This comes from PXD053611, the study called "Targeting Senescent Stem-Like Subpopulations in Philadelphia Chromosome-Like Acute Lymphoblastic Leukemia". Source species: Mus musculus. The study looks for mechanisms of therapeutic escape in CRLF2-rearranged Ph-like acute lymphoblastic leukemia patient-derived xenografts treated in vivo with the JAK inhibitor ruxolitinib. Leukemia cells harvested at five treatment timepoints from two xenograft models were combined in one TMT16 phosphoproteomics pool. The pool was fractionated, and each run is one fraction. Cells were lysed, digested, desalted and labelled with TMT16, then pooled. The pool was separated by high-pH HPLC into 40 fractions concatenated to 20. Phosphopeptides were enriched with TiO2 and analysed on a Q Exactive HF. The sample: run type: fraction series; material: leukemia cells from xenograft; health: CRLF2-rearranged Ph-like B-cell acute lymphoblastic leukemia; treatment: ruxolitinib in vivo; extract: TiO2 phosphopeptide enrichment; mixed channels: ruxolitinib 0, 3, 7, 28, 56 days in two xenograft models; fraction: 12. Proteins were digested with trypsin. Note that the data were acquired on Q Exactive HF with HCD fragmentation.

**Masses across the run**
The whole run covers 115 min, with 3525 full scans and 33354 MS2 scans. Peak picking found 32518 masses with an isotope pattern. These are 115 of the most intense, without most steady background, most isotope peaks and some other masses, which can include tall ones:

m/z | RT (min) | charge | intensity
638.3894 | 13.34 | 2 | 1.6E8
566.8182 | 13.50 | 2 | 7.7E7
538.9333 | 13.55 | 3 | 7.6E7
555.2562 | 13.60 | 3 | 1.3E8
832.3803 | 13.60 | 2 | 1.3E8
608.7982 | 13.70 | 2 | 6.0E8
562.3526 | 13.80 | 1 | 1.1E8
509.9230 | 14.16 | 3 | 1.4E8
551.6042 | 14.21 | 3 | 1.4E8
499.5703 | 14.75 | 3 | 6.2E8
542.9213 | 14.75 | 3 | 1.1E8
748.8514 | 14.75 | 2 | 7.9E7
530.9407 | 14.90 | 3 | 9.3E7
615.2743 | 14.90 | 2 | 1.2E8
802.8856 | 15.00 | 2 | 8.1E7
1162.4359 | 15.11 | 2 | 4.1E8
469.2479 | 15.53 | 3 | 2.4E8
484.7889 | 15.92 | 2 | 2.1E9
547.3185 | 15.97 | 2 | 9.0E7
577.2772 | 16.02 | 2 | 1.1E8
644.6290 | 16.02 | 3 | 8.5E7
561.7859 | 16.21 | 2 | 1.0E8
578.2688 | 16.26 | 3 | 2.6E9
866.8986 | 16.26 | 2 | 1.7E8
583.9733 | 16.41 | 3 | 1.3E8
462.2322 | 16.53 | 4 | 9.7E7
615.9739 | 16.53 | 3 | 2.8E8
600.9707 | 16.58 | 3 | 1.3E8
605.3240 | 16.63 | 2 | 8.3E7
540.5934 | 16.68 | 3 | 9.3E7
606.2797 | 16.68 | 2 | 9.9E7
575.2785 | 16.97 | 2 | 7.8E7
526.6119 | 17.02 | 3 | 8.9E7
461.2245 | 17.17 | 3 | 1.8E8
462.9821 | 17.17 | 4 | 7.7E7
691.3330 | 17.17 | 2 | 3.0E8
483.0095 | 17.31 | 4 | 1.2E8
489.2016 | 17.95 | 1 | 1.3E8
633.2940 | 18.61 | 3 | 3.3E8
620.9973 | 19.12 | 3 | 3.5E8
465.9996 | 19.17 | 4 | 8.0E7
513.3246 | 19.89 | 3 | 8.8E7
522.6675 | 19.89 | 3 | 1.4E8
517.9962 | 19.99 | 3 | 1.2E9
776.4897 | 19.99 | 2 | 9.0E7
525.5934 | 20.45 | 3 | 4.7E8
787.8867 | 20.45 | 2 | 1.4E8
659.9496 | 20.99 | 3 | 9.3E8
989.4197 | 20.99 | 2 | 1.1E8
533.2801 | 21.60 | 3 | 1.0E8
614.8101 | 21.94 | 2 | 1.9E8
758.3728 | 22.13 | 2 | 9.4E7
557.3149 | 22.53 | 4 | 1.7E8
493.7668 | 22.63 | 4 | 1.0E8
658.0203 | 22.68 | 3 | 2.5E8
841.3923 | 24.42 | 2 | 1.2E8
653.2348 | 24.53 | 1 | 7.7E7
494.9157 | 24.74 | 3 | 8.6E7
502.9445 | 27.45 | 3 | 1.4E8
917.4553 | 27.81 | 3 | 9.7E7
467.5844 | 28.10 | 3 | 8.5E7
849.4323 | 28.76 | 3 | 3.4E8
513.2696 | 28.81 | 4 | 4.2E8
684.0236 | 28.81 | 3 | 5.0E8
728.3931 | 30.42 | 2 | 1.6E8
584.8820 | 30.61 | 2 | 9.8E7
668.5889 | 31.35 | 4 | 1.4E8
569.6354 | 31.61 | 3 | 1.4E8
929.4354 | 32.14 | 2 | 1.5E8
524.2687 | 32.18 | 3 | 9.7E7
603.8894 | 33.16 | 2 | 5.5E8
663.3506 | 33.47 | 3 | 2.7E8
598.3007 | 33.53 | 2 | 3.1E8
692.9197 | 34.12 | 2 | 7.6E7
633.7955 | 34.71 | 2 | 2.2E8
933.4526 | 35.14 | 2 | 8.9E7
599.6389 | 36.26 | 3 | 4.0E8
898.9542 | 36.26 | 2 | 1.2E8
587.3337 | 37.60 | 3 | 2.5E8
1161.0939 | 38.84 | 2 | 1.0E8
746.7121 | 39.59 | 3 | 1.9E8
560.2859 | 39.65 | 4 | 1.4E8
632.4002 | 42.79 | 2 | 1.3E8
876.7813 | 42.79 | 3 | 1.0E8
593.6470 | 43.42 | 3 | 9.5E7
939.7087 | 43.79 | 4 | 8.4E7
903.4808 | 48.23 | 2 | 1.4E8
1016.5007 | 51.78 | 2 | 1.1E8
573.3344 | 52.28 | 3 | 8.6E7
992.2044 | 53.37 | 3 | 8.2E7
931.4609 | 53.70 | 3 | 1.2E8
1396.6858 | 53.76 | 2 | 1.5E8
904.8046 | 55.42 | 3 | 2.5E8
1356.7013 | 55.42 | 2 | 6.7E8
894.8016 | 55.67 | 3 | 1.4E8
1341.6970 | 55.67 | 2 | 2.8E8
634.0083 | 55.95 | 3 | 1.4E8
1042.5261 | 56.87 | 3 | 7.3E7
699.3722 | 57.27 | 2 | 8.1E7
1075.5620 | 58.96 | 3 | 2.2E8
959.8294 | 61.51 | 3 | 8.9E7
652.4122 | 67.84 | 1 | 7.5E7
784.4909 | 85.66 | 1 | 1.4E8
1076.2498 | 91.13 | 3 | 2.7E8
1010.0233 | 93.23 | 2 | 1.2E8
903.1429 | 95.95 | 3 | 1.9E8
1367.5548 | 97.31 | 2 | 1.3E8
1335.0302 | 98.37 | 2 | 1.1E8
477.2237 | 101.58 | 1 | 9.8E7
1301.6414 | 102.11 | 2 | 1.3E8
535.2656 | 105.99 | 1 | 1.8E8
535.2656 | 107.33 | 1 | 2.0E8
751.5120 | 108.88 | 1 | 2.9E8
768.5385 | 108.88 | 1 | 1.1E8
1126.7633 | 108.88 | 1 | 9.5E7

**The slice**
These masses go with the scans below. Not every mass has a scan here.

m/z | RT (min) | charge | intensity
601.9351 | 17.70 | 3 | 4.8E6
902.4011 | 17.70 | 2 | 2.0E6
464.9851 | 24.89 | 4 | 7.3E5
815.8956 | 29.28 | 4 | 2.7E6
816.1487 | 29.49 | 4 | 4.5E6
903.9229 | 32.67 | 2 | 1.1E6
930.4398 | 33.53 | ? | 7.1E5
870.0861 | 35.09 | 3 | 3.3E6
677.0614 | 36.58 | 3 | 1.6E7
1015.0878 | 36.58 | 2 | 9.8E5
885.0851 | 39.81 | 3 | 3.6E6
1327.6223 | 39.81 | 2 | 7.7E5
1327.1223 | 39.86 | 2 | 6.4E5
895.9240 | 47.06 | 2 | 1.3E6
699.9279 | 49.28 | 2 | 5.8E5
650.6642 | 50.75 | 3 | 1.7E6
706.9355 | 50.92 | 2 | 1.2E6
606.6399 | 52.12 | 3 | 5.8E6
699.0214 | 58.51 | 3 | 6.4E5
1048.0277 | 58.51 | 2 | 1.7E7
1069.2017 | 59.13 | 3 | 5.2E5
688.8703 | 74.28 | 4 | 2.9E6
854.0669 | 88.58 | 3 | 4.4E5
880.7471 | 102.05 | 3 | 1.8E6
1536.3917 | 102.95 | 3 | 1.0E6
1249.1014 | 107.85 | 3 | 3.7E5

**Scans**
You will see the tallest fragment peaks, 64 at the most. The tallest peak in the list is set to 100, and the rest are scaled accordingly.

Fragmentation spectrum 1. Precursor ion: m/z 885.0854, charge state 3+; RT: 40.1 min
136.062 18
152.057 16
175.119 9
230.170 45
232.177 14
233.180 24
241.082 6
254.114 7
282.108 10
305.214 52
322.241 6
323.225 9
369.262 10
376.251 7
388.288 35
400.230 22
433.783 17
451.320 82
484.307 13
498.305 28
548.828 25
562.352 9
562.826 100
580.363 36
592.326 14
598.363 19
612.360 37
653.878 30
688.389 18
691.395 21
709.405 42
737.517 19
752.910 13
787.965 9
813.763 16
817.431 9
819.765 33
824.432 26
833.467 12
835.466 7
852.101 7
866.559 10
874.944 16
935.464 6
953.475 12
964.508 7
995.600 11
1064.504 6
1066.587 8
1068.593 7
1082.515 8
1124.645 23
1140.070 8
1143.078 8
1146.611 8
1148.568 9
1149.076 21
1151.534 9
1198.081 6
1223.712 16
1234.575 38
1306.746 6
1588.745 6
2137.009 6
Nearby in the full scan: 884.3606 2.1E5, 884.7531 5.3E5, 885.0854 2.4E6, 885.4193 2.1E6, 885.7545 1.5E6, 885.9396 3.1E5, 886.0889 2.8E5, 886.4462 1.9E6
Ion assignments:
ion	m/z
y1 +K(tmtpro)	451.320
y2 +E	580.363
y3 +E	709.405
y4 +D	824.432
y5 +E	953.475
y6 +E	1082.515
b1 +(tmtpro)-K(tmtpro)	737.517
b1 2+	369.262
b2 +E	866.559
b2 2+	433.783
b3 +E	995.600
b3 2+	498.305
b4 +E	1124.645
b4 2+	562.826
b5 +V	1223.712
b5 2+	612.360
y2-H2O	562.352
y3-H2O	691.395
y5-H2O	935.464
y6-H2O	1064.504
y7-H3PO4	1151.534
b6-H3PO4	1306.746
b6-H3PO4 2+	653.878
tag ion	305.214
Peptide: (tmtpro)-K(tmtpro)EEEVT(ph)S(ph)EEDEEK(tmtpro) [firm, 99%]

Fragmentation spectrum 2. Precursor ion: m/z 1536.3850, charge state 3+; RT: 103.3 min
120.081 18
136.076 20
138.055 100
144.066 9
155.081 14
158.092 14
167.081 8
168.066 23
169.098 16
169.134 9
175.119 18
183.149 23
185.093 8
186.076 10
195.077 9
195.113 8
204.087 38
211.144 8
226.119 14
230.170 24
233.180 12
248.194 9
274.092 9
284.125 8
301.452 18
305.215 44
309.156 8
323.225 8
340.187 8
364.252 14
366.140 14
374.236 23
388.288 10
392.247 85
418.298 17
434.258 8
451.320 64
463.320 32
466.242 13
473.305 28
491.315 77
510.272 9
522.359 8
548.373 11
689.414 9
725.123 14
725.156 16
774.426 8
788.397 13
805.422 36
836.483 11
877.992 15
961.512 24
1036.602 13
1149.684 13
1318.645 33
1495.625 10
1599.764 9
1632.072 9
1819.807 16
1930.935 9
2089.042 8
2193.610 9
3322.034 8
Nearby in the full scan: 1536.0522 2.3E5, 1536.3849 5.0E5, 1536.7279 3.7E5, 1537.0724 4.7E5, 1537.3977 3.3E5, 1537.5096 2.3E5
Ion assignments:
ion	m/z
y1 +R	175.119
y3 +QY	466.242
y6 +PLE	805.422
y8 +GV	961.512
y11 +PME	1318.645
y15	1819.807
b1 +(tmtpro)-S	392.247
b2 +V	491.315
b4 +PT	689.414
b5 +F	836.483
b7 +TV	1036.602
b8 +I	1149.684
y1-NH3	158.092
y6-NH3	788.397
b2-H2O	473.305
b14-H3PO4 2+	877.992
a1	364.252
a2	463.320
internal GP	155.081
internal IP-CO	183.149
internal IP	211.144
internal PEG	284.125
internal IPE	340.187
F immonium	120.081
Y immonium	136.076
tag ion	305.215
Peptide: (tmtpro)-SVPTFTVIPEGPRS(ph)PS(ph)PLM(ox)VVDNEEEPMEGVPLEQYR selected as M+1 [tentative, 55%] / (tmtpro)-SVPTFTVIPEGPRS(ph)P(ox)S(ph)PLMVVDNEEEPMEGVPLEQYR selected as M+1 [speculative, 10%] / (tmtpro)-SVPTFTVIPEGPRS(ph)PS(ph)P(ox)LMVVDNEEEPMEGVPLEQYR selected as M+1 [speculative, 10%] / (tmtpro)-SVPTFTVIPEGPRS(ph)PS(ph)PLM(ox)VVDN(deam)EEEPMEGVPLEQYR [speculative, 10%]

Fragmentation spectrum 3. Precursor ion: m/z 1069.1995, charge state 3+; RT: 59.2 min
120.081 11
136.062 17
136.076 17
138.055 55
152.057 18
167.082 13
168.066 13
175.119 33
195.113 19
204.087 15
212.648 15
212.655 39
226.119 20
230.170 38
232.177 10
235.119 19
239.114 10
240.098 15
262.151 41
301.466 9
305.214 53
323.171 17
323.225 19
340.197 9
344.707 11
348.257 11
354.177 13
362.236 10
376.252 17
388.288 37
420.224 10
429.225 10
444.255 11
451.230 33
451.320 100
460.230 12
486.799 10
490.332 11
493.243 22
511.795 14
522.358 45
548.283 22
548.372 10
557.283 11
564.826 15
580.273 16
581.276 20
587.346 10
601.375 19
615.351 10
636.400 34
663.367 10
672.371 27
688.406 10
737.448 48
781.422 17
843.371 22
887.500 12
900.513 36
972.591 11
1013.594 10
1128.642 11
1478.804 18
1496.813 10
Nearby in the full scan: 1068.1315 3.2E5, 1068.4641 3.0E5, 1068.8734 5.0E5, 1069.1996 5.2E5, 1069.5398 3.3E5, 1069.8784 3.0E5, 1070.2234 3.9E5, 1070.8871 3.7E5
Ion assignments:
ion	m/z
y1 +K(tmtpro)	451.320
y2 +A	522.358
y3 +N	636.400
y4 +T	737.448
y5 +Y	900.513
y6 +L	1013.594
b1 +(tmtpro)-A	376.252
b6 2+	493.243
b3-H3PO4	601.375
b4-H3PO4	688.406
b4-H3PO4 2+	344.707
b6-H3PO4	887.500
b6-H3PO4 2+	444.255
b8-H3PO4	1128.642
b8-H3PO4 2+	564.826
b9-H3PO4 2+	615.351
b10-H3PO4 2+	672.371
a1	348.257
Y immonium	136.076
tag ion	305.214
Peptide: (tmtpro)-ARS(ph)SAQLQTNYPSSDNSLYTNAK(tmtpro) selected as M+1 [fair, 70%] / (tmtpro)-ARSS(ph)AQLQTNYPSSDNSLYTNAK(tmtpro) selected as M+1 [speculative, 25%]
The peaks do not settle the modification site.

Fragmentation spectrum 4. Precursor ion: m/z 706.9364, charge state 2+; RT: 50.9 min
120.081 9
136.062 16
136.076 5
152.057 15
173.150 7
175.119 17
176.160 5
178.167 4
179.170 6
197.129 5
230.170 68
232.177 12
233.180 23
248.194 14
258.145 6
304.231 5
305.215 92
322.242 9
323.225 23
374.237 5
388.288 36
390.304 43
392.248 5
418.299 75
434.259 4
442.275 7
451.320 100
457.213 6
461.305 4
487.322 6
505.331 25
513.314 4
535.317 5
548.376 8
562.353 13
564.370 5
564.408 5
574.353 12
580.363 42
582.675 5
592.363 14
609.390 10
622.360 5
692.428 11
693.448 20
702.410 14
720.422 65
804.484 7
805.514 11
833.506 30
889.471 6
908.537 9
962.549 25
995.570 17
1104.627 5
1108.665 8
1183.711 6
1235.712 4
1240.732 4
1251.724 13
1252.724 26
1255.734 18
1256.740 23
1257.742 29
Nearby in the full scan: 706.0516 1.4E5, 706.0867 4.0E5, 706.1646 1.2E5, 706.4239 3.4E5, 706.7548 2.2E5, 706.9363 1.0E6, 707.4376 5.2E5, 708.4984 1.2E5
Ion assignments:
ion	m/z
y1 +K(tmtpro)	451.320
y2 +I	564.408
y3 +E	693.448
y5 +SQ	908.537
y6 +S	995.570
b1 +(tmtpro)-L	418.299
b2 +S	505.331
b3 +S	592.363
b4 +Q	720.422
b6 +EI	962.549
y4-NH3	804.484
b2-H2O	487.322
b3-H2O	574.353
b4-H2O	702.410
a1	390.304
a3	564.370
a4	692.428
tag ion	305.215
Peptide: (tmtpro)-LSSQEIK(tmtpro) [tentative, 45%] / (tmtpro)-SITNLEK(tmtpro) [speculative, 25%] / (tmtpro)-SINTLEK(tmtpro) [speculative, 15%]
The fragments do not clearly separate these candidates.

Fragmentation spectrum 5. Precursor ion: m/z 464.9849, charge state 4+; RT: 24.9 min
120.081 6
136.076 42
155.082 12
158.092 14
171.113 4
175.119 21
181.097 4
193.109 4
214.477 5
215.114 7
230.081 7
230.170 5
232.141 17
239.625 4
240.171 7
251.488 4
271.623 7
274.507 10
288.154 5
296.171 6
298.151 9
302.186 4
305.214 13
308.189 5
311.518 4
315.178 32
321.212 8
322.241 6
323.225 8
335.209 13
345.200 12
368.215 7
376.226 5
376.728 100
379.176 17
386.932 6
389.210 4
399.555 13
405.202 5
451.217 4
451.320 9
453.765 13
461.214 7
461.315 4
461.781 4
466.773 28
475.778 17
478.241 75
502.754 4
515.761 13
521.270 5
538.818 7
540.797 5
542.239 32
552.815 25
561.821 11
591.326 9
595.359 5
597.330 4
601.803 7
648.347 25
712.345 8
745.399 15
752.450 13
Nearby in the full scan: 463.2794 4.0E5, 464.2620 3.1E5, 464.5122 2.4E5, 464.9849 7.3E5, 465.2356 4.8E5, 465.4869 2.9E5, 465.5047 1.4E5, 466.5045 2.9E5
Ion assignments:
ion	m/z
y1 +R	175.119
y2 +G	232.141
y3 +M(ox)	379.176
y4 +Y	542.239
y4 2+	271.623
y6 +GI	712.345
y7 2+ +P	405.202
b1 +(tmtpro)-R	461.315
b3 2+ +AH	335.209
b8 2+	601.803
y1-NH3	158.092
y2-NH3	215.114
y3-CH4SO	315.178
y4-CH4SO	478.241
y4-CH4SO 2+	239.625
y5-CH4SO	591.326
y6-CH4SO	648.347
y7-CH4SO	745.399
b4-H3PO4	752.450
b4-H3PO4 2+	376.728
b6-H3PO4 2+	475.778
b6-H2O 2+	515.761
b8-H3PO4 2+	552.815
internal PG	155.082
internal GI	171.113
Y immonium	136.076
tag ion	305.214
Peptide: (tmtpro)-RAHT(ph)PTPGIYM(ox)GR [firm, 98%]

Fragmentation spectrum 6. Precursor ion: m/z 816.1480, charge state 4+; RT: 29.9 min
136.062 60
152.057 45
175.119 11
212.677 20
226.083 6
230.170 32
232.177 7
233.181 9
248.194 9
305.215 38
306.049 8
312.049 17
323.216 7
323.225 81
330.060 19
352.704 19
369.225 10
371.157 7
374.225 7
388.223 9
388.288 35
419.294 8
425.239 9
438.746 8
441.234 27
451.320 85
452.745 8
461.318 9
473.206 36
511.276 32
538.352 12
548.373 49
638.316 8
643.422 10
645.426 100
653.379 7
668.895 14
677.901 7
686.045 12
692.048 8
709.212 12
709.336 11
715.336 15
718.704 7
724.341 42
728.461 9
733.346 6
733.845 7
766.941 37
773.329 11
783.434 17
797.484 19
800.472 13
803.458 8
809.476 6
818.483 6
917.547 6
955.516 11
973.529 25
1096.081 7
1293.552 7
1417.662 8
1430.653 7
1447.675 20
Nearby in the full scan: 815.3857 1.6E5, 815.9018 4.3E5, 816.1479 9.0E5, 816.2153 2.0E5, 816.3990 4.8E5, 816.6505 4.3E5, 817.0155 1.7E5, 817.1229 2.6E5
Ion assignments:
ion	m/z
y1 +K(tmtpro)	451.320
y2 +P	548.373
y3 +P	645.426
y3 2+	323.216
b1 +(tmtpro)-R	461.318
b11 2+	773.329
y4-H3PO4	728.461
y10-H3PO4 2+	809.476
b4-H3PO4 2+	352.704
b5-H3PO4 2+	388.223
b6-H3PO4 2+	452.745
b9-H3PO4 2+	638.316
b11-H3PO4	1447.675
b11-H3PO4 2+	724.341
internal DPGT	371.157
internal PGTDK(tmtpro)	803.458
tag ion	305.215
Peptide: (tmtpro)-RSSS(ph)AENQEGDPGTDK(tmtpro)ST(ph)PPK(tmtpro) selected as M+1 [speculative, 25%] / (tmtpro)-RSS(ph)SAENQEGDPGTDK(tmtpro)ST(ph)PPK(tmtpro) selected as M+1 [speculative, 25%] / (tmtpro)-RS(ph)SSAENQEGDPGTDK(tmtpro)ST(ph)PPK(tmtpro) selected as M+1 [speculative, 20%] / (tmtpro)-RSSS(ph)AENQEGDPGT(ph)DK(tmtpro)STPPK(tmtpro) selected as M+1 [speculative, 5%]
The peaks do not settle the modification site.

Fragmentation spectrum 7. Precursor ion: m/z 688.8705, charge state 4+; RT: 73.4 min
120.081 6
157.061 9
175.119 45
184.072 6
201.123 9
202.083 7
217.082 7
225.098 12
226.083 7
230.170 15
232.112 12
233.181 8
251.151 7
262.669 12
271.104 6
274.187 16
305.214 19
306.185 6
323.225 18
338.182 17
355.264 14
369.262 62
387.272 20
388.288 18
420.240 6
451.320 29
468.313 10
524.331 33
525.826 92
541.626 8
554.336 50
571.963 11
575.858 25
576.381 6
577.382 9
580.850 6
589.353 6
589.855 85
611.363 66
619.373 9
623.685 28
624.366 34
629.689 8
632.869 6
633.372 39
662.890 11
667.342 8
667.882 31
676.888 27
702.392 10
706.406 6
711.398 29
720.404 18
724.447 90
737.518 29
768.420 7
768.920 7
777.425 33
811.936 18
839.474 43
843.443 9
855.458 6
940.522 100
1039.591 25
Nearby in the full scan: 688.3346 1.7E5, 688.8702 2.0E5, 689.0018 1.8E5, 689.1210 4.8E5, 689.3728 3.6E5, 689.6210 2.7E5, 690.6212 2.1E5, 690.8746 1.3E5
Ion assignments:
ion	m/z
y1 +R	175.119
y2 +V	274.187
y3 +L	387.272
y4 +H	524.331
y4 2+	262.669
y5 +S	611.363
y5 2+	306.185
y6 +I	724.447
y7 +D	839.474
y7 2+	420.240
y8 +T	940.522
y9 +V	1039.591
b1 +(tmtpro)-K(tmtpro)	737.518
b1 2+	369.262
b3 2+ +PT	468.313
b4 2+ +D	525.826
b5 2+ +G	554.336
b6 2+ +A	589.855
b7 2+ +S	633.372
b8 2+ +S	676.888
b9 2+ +S	720.404
b10 2+ +N	777.425
b6-H2O 2+	580.850
b7-H2O 2+	624.366
b8-H2O 2+	667.882
b9-H2O 2+	711.398
b10-H2O 2+	768.420
internal SN-H2O	184.072
internal VT	201.123
internal SN	202.083
internal TD	217.082
internal SH	225.098
internal HL	251.151
internal ISH	338.182
tag ion	305.214
b10-H2O 2+ 13C	768.920
Peptide: (tmtpro)-K(tmtpro)PTDGASSSNC(cam)VTDISHLVR [firm, 99%]

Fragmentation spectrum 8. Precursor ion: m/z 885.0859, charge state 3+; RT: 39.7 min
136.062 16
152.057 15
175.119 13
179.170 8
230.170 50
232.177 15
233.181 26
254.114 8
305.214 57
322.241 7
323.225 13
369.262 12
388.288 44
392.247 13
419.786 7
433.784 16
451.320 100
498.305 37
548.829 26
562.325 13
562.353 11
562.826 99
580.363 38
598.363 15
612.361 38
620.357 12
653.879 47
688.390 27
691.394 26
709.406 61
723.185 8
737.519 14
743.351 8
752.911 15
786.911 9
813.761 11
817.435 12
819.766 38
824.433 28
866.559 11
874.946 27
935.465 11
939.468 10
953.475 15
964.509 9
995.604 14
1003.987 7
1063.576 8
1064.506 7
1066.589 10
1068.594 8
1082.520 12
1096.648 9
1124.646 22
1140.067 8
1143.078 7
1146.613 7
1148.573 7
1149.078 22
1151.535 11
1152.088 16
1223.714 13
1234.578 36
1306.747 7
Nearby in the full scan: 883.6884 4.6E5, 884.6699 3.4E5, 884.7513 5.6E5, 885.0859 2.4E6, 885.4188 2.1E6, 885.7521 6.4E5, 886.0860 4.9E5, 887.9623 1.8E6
The same precursor as scan 1 and at about the same time. Recurring here: scan 1's b5, b5 2+, y1, y2, y3, y4, y5 and y6.
Ion assignments:
ion	m/z
y1 +K(tmtpro)	451.320
y2 +E	580.363
y3 +E	709.406
y4 +D	824.433
y5 +E	953.475
y6 +E	1082.520
b1 +(tmtpro)-K(tmtpro)	737.519
b1 2+	369.262
b2 +E	866.559
b2 2+	433.784
b3 +E	995.604
b3 2+	498.305
b4 +E	1124.646
b4 2+	562.826
b5 +V	1223.714
b5 2+	612.361
y2-H2O	562.353
y3-H2O	691.394
y5-H2O	935.465
y6-H2O	1064.506
y7-H3PO4	1151.535
b6-H3PO4	1306.747
b6-H3PO4 2+	653.879
a4	1096.648
tag ion	305.214
Peptide: (tmtpro)-K(tmtpro)EEEVT(ph)S(ph)EEDEEK(tmtpro) [firm, 99%]

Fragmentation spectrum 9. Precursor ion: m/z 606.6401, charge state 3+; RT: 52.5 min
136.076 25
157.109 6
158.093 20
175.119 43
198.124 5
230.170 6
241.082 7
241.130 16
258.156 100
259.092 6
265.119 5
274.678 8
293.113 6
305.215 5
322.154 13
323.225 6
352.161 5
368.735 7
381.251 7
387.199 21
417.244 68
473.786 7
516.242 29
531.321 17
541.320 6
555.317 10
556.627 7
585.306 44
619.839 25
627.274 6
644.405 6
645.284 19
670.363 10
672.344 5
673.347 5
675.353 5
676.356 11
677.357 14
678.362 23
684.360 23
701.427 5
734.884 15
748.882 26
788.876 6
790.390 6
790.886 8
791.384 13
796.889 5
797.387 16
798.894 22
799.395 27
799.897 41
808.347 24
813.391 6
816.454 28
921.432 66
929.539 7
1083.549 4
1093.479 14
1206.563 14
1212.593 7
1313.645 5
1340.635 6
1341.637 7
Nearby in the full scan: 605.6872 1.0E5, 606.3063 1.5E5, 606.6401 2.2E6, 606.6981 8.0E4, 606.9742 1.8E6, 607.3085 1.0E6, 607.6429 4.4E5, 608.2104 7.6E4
Ion assignments:
ion	m/z
y1 +R	175.119
y2 +M(ox)	322.154
b2 2+ +(tmtpro)-SR	274.678
b5 2+ +LGD	417.244
b6 2+ +L	473.786
b7 2+ +Y	555.317
b8 2+ +E	619.839
b9 2+ +E	684.360
b10 2+ +E	748.882
y1-H2O	157.109
y1-NH3	158.093
y2-CH4SO	258.156
y3-CH4SO	387.199
y4-CH4SO	516.242
y5-CH4SO	645.284
y6-CH4SO	808.347
y7-CH4SO	921.432
y9-CH4SO	1093.479
y10-CH4SO	1206.563
y10-NH3 2+	627.274
b2-NH3	531.321
b3-NH3	644.405
b4-NH3	701.427
b5-NH3	816.454
b6-NH3	929.539
b9-H2O 2+	675.353
b11-H2O 2+	813.391
parent-CH4SO 3+	585.306
Y immonium	136.076
tag ion	305.215
Peptide: (tmtpro)-SRLGDLYEEEM(ox)R [firm, 99%]

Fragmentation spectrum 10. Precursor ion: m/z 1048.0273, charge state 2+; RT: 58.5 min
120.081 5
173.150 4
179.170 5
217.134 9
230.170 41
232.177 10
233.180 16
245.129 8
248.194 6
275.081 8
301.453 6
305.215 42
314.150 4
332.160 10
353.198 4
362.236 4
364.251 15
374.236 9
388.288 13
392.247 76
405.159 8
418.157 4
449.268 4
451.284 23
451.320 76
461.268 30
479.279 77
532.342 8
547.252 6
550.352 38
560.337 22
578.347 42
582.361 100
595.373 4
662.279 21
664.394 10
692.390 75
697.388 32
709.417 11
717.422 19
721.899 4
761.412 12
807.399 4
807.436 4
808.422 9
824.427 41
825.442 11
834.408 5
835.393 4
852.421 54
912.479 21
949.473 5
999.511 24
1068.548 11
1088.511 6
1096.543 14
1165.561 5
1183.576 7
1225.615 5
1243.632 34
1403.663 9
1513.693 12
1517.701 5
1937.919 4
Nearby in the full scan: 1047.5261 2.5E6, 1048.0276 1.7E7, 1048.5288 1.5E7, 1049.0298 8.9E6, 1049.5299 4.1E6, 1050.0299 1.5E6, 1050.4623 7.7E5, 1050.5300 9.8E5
Ion assignments:
ion	m/z
y1 +K(tmtpro)	451.320
y2 +M	582.361
y3 +D	697.388
y4 +Q	825.442
y5 +S	912.479
y6 +S	999.511
y8 +PF	1243.632
y9 +C(cam)	1403.663
y10 +N	1517.701
b1 +(tmtpro)-S	392.247
b2 +S	479.279
b3 +V	578.347
b4 +N	692.390
b5 +C(cam)	852.421
b6 +P	949.473
b7 +F	1096.543
b8 +S	1183.576
b11 +SQD	1513.693
y4-H2O	807.436
y4-NH3	808.422
y8-H2O	1225.615
b2-H2O	461.268
b3-H2O	560.337
b5-H2O	834.408
b5-NH3	835.393
b8-H2O	1165.561
a1	364.251
a2	451.284
a3	550.352
a4	664.394
a5	824.427
a7	1068.548
internal PF-CO	217.134
internal PF	245.129
internal NC(cam)	275.081
internal PFS-H2O	314.150
internal PFS	332.160
internal C(cam)PF	405.159
internal SSQD	418.157
internal PFSSQ	547.252
internal PFSSQD	662.279
F immonium	120.081
tag ion	305.215
Peptide: (tmtpro)-SSVNC(cam)PFSSQDMK(tmtpro) [firm, 99%]

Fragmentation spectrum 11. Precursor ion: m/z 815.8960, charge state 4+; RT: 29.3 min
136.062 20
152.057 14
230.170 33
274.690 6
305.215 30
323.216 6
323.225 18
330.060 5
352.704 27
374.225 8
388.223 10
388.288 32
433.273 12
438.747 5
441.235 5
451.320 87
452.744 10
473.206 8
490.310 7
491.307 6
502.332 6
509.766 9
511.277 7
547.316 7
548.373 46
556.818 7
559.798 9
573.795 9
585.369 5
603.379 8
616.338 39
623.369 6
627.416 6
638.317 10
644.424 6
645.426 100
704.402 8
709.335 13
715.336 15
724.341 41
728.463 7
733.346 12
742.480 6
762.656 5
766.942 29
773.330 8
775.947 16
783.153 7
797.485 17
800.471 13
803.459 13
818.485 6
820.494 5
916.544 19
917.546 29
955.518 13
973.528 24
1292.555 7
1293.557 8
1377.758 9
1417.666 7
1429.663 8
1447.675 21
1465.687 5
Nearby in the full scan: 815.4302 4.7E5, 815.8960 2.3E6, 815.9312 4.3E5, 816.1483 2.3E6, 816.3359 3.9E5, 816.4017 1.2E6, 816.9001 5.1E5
Ion assignments:
ion	m/z
y1 +K(tmtpro)	451.320
y2 +P	548.373
y2 2+	274.690
y3 +P	645.426
y3 2+	323.216
b11 2+	773.330
y3-H2O	627.416
y4-H3PO4	728.463
b4-H3PO4	704.402
b4-H3PO4 2+	352.704
b5-H3PO4 2+	388.223
b6-H3PO4 2+	452.744
b7-H3PO4 2+	509.766
b8-H3PO4 2+	573.795
b9-H3PO4 2+	638.317
b11-H3PO4	1447.675
b11-H3PO4 2+	724.341
internal PGTDK(tmtpro)	803.459
tag ion	305.215
Peptide: (tmtpro)-RSSS(ph)AENQEGDPGTDK(tmtpro)ST(ph)PPK(tmtpro) [tentative, 40%] / (tmtpro)-RS(ph)SSAENQEGDPGTDK(tmtpro)ST(ph)PPK(tmtpro) [speculative, 20%] / (tmtpro)-RSS(ph)SAENQEGDPGTDK(tmtpro)ST(ph)PPK(tmtpro) [speculative, 15%] / (tmtpro)-RSSS(ph)AENQEGDPGTDK(tmtpro)S(ph)TPPK(tmtpro) [speculative, 5%]
The peaks do not settle the modification site.

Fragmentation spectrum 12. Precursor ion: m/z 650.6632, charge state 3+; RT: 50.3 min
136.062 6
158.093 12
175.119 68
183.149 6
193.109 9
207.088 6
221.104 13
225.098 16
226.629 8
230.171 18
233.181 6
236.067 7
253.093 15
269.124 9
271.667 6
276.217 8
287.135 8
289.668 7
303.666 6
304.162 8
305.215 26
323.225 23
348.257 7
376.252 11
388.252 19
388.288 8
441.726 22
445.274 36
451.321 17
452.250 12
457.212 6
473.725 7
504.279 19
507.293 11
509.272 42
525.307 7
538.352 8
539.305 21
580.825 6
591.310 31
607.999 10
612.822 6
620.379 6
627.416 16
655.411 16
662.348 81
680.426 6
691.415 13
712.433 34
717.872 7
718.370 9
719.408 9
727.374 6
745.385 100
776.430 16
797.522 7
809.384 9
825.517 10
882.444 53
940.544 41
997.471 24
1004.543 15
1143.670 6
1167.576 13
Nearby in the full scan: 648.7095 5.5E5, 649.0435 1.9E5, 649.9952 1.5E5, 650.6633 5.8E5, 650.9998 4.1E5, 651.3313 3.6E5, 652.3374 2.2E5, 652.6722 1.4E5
Ion assignments:
ion	m/z
y1 +R	175.119
y2 +E	304.162
y4 +SI	504.279
y5 +S	591.310
y6 +A	662.348
y7 +M(ox)	809.384
y8 2+ +H	473.725
b1 +(tmtpro)-M(ox)	452.250
b2 +G	509.272
b4 +PL	719.408
b5 +G	776.430
b7 +LD	1004.543
y1-NH3	158.093
y2-NH3	287.135
y7-CH4SO	745.385
y8-CH4SO	882.444
y8-CH4SO 2+	441.726
y9-CH4SO	997.471
y11-CH4SO	1167.576
b2-CH4SO	445.274
b4-CH4SO	655.411
b5-CH4SO	712.433
b6-CH4SO	825.517
b7-CH4SO	940.544
a4	691.415
tag ion	305.215
Peptide: (tmtpro)-M(ox)GPLGLDHM(ox)ASSIER [firm, 99%]

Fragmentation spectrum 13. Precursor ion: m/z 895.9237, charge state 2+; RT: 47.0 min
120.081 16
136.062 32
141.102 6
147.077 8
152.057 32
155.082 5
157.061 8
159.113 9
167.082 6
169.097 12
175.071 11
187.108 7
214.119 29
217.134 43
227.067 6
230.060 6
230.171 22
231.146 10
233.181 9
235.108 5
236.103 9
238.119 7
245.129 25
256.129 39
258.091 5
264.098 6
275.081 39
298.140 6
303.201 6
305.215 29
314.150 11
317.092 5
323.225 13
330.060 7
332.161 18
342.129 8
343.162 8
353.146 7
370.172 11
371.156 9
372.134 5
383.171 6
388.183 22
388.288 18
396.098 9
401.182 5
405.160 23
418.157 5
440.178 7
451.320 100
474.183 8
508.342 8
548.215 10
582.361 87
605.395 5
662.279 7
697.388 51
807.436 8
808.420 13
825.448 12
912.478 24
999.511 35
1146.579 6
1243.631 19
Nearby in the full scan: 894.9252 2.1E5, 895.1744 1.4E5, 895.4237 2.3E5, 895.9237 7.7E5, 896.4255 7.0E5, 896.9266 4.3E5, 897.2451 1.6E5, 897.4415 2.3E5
Relative to scan 10, the neutral mass is about 304.21 Da lighter. Recurring here: scan 10's y1, y2, y3, y4, y5, y6 and y8. Moved by the same mass: that scan's b2 to 175.071, b4 to 388.183, b5 to 548.215.
Ion assignments:
ion	m/z
y1 +K(tmtpro)	451.320
y2 +M	582.361
y3 +D	697.388
y4 +Q	825.448
y5 +S	912.478
y6 +S	999.511
y7 +F	1146.579
y8 +P	1243.631
b2 +SS	175.071
b4 +VN	388.183
b5 +C(cam)	548.215
y4-H2O	807.436
y4-NH3	808.420
b2-H2O	157.061
b3-H2O	256.129
b4-H2O	370.172
b4-NH3	371.156
a2	147.077
internal SV-CO	159.113
internal SV-H2O	169.097
internal SV	187.108
internal VN	214.119
internal PF-CO	217.134
internal FS	235.108
internal PF	245.129
internal C(cam)P	258.091
internal NC(cam)	275.081
internal PFS-H2O	314.150
internal PFS	332.161
internal NC(cam)P	372.134
internal C(cam)PF	405.160
internal SSQD	418.157
internal PFSSQD	662.279
F immonium	120.081
tag ion	305.215
Peptide: SSVNC(cam)PFSSQDMK(tmtpro) [firm, 99%]

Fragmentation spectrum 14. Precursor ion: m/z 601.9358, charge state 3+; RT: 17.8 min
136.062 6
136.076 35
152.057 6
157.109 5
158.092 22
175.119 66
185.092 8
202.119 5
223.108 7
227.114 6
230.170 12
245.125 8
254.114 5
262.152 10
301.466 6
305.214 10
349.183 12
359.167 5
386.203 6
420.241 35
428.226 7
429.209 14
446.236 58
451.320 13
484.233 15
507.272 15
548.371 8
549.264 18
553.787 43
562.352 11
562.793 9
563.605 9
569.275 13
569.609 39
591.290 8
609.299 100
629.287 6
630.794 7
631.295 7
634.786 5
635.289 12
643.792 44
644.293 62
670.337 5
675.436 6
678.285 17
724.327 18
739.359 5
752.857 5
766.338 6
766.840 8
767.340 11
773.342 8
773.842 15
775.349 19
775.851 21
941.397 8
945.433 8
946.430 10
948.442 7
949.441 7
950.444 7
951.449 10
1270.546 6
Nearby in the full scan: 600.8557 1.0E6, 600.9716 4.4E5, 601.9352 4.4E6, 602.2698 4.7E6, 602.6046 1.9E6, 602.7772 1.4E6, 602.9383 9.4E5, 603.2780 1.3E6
Ion assignments:
ion	m/z
y1 +R	175.119
y2 +S	262.152
y3 +S	349.183
y4 +P	446.236
y5 +Y	609.299
y6 +D	724.327
y8 2+ +SR	484.233
b1 +(tmtpro)-D	420.241
b2 +S	507.272
b3 +Y	670.337
y1-H2O	157.109
y1-NH3	158.092
y2-NH3	245.125
y4-H2O	428.226
y4-NH3	429.209
y5-H2O	591.290
y8-H2O	949.441
y11-H3PO4 2+	643.792
b4-H3PO4	739.359
b7-H3PO4 2+	549.264
b8-H3PO4 2+	630.794
parent-H3PO4 3+	569.275
internal PS	185.092
internal SRD	359.167
Y immonium	136.076
tag ion	305.214
b8-H3PO4 2+ 13C	631.295
y11-H3PO4 2+ 13C	644.293
y8-H2O 13C	950.444
Peptide: (tmtpro)-DSYS(ph)SRDYPSSR [good, 95%]

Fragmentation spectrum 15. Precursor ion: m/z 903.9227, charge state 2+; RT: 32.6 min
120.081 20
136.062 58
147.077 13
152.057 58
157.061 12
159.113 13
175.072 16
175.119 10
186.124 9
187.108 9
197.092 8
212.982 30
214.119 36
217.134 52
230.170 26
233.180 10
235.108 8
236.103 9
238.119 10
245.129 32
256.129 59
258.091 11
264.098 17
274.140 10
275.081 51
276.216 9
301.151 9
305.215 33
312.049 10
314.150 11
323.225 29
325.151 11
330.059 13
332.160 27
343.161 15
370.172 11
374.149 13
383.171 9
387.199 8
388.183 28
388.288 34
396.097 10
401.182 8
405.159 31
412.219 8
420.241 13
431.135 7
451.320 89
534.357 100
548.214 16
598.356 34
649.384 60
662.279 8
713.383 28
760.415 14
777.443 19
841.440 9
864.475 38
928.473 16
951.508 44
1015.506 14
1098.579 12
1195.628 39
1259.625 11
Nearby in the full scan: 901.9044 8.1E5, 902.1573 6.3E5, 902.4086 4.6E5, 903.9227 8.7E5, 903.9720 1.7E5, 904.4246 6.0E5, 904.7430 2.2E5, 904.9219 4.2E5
Relative to scan 13, this peptide measures about 16.00 Da heavier. Recurring here: scan 13's b2, b4, b5 and y1. Moved by the same mass: scan 13's y2 to 598.356, y3 to 713.383, y4 to 841.440, y5 to 928.473, y6 to 1015.506.
Ion assignments:
ion	m/z
y1 +K(tmtpro)	451.320
y2 +M(ox)	598.356
y3 +D	713.383
y4 +Q	841.440
y5 +S	928.473
y6 +S	1015.506
y8 +PF	1259.625
b2 +SS	175.072
b3 +V	274.140
b4 +N	388.183
b5 +C(cam)	548.214
y2-CH4SO	534.357
y3-CH4SO	649.384
y4-CH4SO	777.443
y5-CH4SO	864.475
y6-CH4SO	951.508
y7-CH4SO	1098.579
y8-CH4SO	1195.628
b2-H2O	157.061
b3-H2O	256.129
b4-H2O	370.172
a2	147.077
internal SVN	301.151
internal PFS-H2O	314.150
internal PFS	332.160
internal VNC(cam)	374.149
internal C(cam)PF	405.159
internal PFSSQD	662.279
F immonium	120.081
tag ion	305.215
Peptide: SSVNC(cam)PFSSQDM(ox)K(tmtpro) [firm, 99%]

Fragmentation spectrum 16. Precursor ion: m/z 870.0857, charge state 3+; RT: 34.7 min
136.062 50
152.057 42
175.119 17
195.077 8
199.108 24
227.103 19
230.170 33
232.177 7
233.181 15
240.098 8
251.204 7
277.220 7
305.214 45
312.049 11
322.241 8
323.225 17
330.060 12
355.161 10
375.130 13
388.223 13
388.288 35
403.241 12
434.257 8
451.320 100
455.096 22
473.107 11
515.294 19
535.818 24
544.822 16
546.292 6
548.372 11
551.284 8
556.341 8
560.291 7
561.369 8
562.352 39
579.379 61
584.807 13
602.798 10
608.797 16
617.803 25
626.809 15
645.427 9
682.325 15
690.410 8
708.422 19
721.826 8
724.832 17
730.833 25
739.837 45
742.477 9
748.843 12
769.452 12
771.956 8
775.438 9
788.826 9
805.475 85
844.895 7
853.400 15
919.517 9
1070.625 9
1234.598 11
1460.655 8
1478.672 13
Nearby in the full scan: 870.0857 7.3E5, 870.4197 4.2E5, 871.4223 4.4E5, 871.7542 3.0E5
Ion assignments:
ion	m/z
y1 +K(tmtpro)	451.320
y2 +Q	579.379
y3 +E	708.422
y4 +P	805.475
y4 2+	403.241
y5 +N	919.517
b11 2+	788.826
y2-H2O	561.369
y2-NH3	562.352
y3-H2O	690.410
b5-H3PO4	775.438
b5-H3PO4 2+	388.223
b8-H3PO4 2+	560.291
b9-H3PO4	1234.598
b9-H3PO4 2+	617.803
b10-H3PO4 2+	682.325
b11-H3PO4	1478.672
b11-H3PO4 2+	739.837
b13-H3PO4 2+	853.400
internal PE-CO	199.108
internal PE	227.103
internal PEQ	355.161
tag ion	305.214
Peptide: (tmtpro)-GRTSS(ph)TNEDEDLNPEQK(tmtpro) [fair, 65%] / (tmtpro)-GRTS(ph)STNEDEDLNPEQK(tmtpro) [speculative, 20%] / (tmtpro)-GRT(ph)SSTNEDEDLNPEQK(tmtpro) [speculative, 10%]
The peaks do not settle the modification site.

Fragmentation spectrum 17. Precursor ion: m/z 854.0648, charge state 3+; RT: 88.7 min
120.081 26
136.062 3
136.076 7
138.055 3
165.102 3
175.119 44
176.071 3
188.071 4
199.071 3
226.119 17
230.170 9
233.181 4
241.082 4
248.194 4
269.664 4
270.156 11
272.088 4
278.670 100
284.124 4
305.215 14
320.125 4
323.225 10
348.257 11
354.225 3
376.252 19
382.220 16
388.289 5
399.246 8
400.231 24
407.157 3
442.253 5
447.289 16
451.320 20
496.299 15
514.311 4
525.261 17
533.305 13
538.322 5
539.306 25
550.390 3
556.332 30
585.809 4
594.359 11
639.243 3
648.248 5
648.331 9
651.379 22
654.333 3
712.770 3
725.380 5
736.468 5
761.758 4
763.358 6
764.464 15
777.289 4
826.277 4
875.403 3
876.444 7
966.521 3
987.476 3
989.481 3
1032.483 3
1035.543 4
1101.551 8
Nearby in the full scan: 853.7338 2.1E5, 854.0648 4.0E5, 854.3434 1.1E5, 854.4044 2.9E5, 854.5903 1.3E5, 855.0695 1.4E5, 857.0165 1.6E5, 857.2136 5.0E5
Ion assignments:
ion	m/z
y1 +R	175.119
y4 +PQR	556.332
y4 2+	278.670
y9 2+	525.261
b1 +(tmtpro)-A	376.252
b2 +A	447.289
b3 +F	594.359
b4 +G	651.379
b5 +I	764.464
b7 +SD	966.521
y3-NH3	442.253
y4-H2O	538.322
y4-NH3	539.306
y4-NH3 2+	270.156
y5-NH3	654.333
y9-NH3	1032.483
b8-H3PO4	1035.543
a1	348.257
a5	736.468
internal PQ	226.119
internal PQR	382.220
F immonium	120.081
Y immonium	136.076
tag ion	305.215
Peptide: (tmtpro)-AAFGISDS(ph)YVDGSSFDPQRR selected as M+1 [fair, 75%] / (tmtpro)-AAFGISDSY(ph)VDGSSFDPQRR selected as M+1 [speculative, 15%] / (tmtpro)-AAFGIS(ph)DSYVDGSSFDPQRR selected as M+1 [speculative, 5%]
The peaks do not settle the modification site.

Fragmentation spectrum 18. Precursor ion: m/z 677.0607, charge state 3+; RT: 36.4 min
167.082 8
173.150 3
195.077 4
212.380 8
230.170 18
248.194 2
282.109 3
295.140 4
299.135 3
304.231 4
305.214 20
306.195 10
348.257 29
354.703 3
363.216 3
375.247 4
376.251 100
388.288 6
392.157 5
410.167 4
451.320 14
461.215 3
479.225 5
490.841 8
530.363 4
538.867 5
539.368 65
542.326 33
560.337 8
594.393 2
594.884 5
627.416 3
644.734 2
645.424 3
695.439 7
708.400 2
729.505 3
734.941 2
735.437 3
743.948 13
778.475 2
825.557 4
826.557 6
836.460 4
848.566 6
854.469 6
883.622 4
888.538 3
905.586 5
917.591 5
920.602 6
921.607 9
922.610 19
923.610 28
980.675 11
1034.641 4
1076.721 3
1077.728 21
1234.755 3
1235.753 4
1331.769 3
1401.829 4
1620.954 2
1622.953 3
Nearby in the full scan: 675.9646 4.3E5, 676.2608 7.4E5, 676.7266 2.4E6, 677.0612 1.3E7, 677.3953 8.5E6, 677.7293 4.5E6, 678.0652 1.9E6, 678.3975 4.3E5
Ion assignments:
ion	m/z
y1 +K(tmtpro)	451.320
y2 +K(tmtpro)	883.622
y3 +P	980.675
y3 2+	490.841
y4 +P	1077.728
y4 2+	539.368
y7 2+ +PSQ	695.439
b1 +(tmtpro)-A	376.251
y5-NH3 2+	594.884
y9-H3PO4 2+	778.475
b3-H3PO4	542.326
b6-H3PO4	854.469
a1	348.257
internal PK(tmtpro)	530.363
internal PPK(tmtpro)	627.416
tag ion	305.214
Peptide: (tmtpro)-APS(ph)PSQPPK(tmtpro)K(tmtpro) [good, 85%] / (tmtpro)-APSPS(ph)QPPK(tmtpro)K(tmtpro) [speculative, 10%]
The peaks do not settle the modification site.

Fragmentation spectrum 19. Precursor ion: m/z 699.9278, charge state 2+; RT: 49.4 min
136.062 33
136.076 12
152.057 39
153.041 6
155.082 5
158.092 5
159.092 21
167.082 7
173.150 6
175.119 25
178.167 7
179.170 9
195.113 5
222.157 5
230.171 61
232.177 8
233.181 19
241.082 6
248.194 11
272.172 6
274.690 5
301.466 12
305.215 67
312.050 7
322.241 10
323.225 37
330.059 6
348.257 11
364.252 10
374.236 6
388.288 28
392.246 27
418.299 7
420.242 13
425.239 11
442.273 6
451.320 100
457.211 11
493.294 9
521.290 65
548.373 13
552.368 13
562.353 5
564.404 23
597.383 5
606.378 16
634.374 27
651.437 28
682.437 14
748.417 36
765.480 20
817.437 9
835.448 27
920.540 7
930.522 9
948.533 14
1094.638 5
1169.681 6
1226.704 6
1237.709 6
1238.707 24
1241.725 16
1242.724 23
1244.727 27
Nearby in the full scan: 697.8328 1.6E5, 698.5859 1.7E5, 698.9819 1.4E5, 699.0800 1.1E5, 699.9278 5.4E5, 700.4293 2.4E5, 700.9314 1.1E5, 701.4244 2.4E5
Ion assignments:
ion	m/z
y1 +K(tmtpro)	451.320
y2 +L	564.404
y3 +S	651.437
y4 +N	765.480
b1 +(tmtpro)-S	392.246
b2 +E	521.290
b3 +I	634.374
b4 +N	748.417
b5 +S	835.448
b6 +L	948.533
y4-H2O 2+	374.236
b5-H2O	817.437
b6-H2O	930.522
a1	364.252
a2	493.294
a3	606.378
a6	920.540
tag ion	305.215
Peptide: (tmtpro)-SEINSLK(tmtpro) [firm, 99%]

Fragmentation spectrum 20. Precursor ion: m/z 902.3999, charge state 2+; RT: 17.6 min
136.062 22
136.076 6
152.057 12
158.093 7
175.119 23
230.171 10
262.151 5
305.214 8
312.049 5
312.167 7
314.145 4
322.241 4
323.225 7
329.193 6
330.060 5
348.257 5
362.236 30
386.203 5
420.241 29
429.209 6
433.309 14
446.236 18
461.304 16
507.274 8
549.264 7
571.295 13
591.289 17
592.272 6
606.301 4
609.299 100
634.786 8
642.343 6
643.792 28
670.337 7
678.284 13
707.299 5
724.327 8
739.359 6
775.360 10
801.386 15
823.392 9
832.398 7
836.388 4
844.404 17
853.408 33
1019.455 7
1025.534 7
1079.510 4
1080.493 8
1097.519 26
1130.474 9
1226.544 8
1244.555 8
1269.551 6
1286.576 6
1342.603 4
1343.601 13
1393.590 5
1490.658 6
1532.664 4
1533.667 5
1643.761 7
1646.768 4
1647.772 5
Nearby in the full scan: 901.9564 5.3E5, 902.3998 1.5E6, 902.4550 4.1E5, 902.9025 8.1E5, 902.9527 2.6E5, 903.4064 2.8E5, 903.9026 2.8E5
The same neutral mass as scan 14, in a different charge state and at about the same time. Recurring here: that scan's b1, b2, b3, y1, y2, y4, y5 and y6.
Ion assignments:
ion	m/z
y1 +R	175.119
y2 +S	262.151
y4 +PS	446.236
y5 +Y	609.299
y6 +D	724.327
b1 +(tmtpro)-D	420.241
b2 +S	507.274
b3 +Y	670.337
y1-NH3	158.093
y4-NH3	429.209
y5-H2O	591.289
y5-NH3	592.272
y6-NH3	707.299
y11-H3PO4	1286.576
y11-H3PO4 2+	643.792
b4-H3PO4	739.359
b7-H3PO4	1097.519
b7-H3PO4 2+	549.264
a3	642.343
parent-H3PO4 2+	853.408
Y immonium	136.076
tag ion	305.214
Peptide: (tmtpro)-DSYS(ph)SRDYPSSR [tentative, 55%] / (tmtpro)-DSYSS(ph)RDYPSSR [tentative, 45%]
The peaks do not settle the modification site.

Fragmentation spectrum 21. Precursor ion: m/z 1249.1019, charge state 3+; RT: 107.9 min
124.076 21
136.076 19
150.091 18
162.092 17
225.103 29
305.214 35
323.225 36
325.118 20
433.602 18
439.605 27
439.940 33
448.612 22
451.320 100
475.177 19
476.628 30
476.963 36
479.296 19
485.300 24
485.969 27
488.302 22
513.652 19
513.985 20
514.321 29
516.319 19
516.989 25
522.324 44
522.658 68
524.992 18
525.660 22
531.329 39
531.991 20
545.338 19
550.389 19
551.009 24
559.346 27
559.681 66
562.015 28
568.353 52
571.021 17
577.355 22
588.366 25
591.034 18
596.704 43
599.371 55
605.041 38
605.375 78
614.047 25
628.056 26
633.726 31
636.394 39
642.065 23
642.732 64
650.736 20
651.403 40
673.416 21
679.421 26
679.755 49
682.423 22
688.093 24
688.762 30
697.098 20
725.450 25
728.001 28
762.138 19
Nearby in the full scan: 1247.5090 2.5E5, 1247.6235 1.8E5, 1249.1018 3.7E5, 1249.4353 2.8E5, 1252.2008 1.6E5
Ion assignments: no ion series assigned
Peptide: none found

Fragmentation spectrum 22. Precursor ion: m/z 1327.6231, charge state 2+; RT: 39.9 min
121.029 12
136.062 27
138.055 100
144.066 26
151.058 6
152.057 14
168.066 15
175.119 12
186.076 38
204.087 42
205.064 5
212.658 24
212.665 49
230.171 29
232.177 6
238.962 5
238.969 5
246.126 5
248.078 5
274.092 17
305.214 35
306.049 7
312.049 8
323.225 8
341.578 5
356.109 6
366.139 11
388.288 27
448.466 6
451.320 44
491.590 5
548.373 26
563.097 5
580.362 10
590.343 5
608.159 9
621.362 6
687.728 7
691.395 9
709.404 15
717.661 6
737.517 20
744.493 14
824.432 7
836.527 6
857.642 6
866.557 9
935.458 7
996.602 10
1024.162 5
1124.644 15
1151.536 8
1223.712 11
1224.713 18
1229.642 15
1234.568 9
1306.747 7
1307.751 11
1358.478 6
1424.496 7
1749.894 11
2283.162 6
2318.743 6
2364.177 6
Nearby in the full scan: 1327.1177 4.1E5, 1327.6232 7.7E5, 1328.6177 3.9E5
Ion assignments:
ion	m/z
y1 +K(tmtpro)	451.320
y2 +E	580.362
y3 +E	709.404
y4 +D	824.432
b1 +(tmtpro)-K(tmtpro)	737.517
b2 +E	866.557
b4 +EE	1124.644
b5 +V	1223.712
y3-H2O	691.395
y5-H2O	935.458
y7-H3PO4	1151.536
b6-H3PO4	1306.747
tag ion	305.214
b5 13C	1224.713
b6-H3PO4 13C	1307.751
Peptide: (tmtpro)-K(tmtpro)EEEVT(ph)S(ph)EEDEEK(tmtpro) selected as M+1 [firm, 99%]

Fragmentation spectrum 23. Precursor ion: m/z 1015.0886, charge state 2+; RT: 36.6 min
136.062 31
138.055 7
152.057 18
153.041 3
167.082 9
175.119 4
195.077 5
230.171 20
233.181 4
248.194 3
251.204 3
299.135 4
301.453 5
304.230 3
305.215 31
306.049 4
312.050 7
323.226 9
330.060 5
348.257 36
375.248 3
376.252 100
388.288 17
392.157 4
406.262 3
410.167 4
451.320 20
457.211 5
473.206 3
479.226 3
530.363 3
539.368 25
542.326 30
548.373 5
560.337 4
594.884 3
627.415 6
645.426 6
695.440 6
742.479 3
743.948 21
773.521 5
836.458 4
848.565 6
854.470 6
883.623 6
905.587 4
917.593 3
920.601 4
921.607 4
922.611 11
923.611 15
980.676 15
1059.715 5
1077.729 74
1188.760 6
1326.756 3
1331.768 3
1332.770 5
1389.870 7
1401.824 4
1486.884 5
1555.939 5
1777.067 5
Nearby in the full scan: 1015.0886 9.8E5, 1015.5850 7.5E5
Same neutral mass as scan 18, in a different charge state and at about the same time. Shared peaks include that scan's b1, y1, y2, y3, y4 and y7 2+.
Ion assignments:
ion	m/z
y1 +K(tmtpro)	451.320
y2 +K(tmtpro)	883.623
y3 +P	980.676
y4 +P	1077.729
y7 +PSQ	1389.870
y7 2+	695.440
b1 +(tmtpro)-A	376.252
y4-H2O	1059.715
y5-NH3	1188.760
y5-NH3 2+	594.884
y9-H3PO4	1555.939
b3-H3PO4	542.326
b6-H3PO4	854.470
a1	348.257
internal PK(tmtpro)	530.363
internal PPK(tmtpro)	627.415
tag ion	305.215
Peptide: (tmtpro)-APS(ph)PSQPPK(tmtpro)K(tmtpro) [firm, 99%]

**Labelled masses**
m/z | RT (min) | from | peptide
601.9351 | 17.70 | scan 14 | (tmtpro)-DSYS(ph)SRDYPSSR
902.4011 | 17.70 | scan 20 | (tmtpro)-DSYS(ph)SRDYPSSR (site uncertain)
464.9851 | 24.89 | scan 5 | (tmtpro)-RAHT(ph)PTPGIYM(ox)GR
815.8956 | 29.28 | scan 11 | (tmtpro)-RSSS(ph)AENQEGDPGTDK(tmtpro)ST(ph)PPK(tmtpro) (site uncertain)
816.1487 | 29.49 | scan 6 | (tmtpro)-RSSS(ph)AENQEGDPGTDK(tmtpro)ST(ph)PPK(tmtpro) selected as M+1 (only a guess)
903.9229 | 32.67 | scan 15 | SSVNC(cam)PFSSQDM(ox)K(tmtpro)
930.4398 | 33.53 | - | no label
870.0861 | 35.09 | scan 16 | (tmtpro)-GRTSS(ph)TNEDEDLNPEQK(tmtpro) (site uncertain)
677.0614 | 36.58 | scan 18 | (tmtpro)-APS(ph)PSQPPK(tmtpro)K(tmtpro) (site uncertain)
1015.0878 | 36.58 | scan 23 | (tmtpro)-APS(ph)PSQPPK(tmtpro)K(tmtpro)
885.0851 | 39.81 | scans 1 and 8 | (tmtpro)-K(tmtpro)EEEVT(ph)S(ph)EEDEEK(tmtpro)
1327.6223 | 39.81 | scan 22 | (tmtpro)-K(tmtpro)EEEVT(ph)S(ph)EEDEEK(tmtpro) selected as M+1
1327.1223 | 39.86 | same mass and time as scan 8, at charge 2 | (tmtpro)-K(tmtpro)EEEVT(ph)S(ph)EEDEEK(tmtpro)
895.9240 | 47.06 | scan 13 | SSVNC(cam)PFSSQDMK(tmtpro)
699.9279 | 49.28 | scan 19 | (tmtpro)-SEINSLK(tmtpro)
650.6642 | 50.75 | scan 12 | (tmtpro)-M(ox)GPLGLDHM(ox)ASSIER
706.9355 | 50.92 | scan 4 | (tmtpro)-LSSQEIK(tmtpro) (only a guess)
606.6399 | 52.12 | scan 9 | (tmtpro)-SRLGDLYEEEM(ox)R
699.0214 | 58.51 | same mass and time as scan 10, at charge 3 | (tmtpro)-SSVNC(cam)PFSSQDMK(tmtpro)
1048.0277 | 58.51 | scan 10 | (tmtpro)-SSVNC(cam)PFSSQDMK(tmtpro)
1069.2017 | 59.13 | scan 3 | (tmtpro)-ARS(ph)SAQLQTNYPSSDNSLYTNAK(tmtpro) selected as M+1 (site uncertain)
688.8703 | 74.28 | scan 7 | (tmtpro)-K(tmtpro)PTDGASSSNC(cam)VTDISHLVR
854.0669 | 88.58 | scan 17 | (tmtpro)-AAFGISDS(ph)YVDGSSFDPQRR selected as M+1 (site uncertain)
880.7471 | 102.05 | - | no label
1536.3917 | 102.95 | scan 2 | (tmtpro)-SVPTFTVIPEGPRS(ph)PS(ph)PLM(ox)VVDNEEEPMEGVPLEQYR selected as M+1 (modification uncertain)
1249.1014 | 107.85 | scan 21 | no label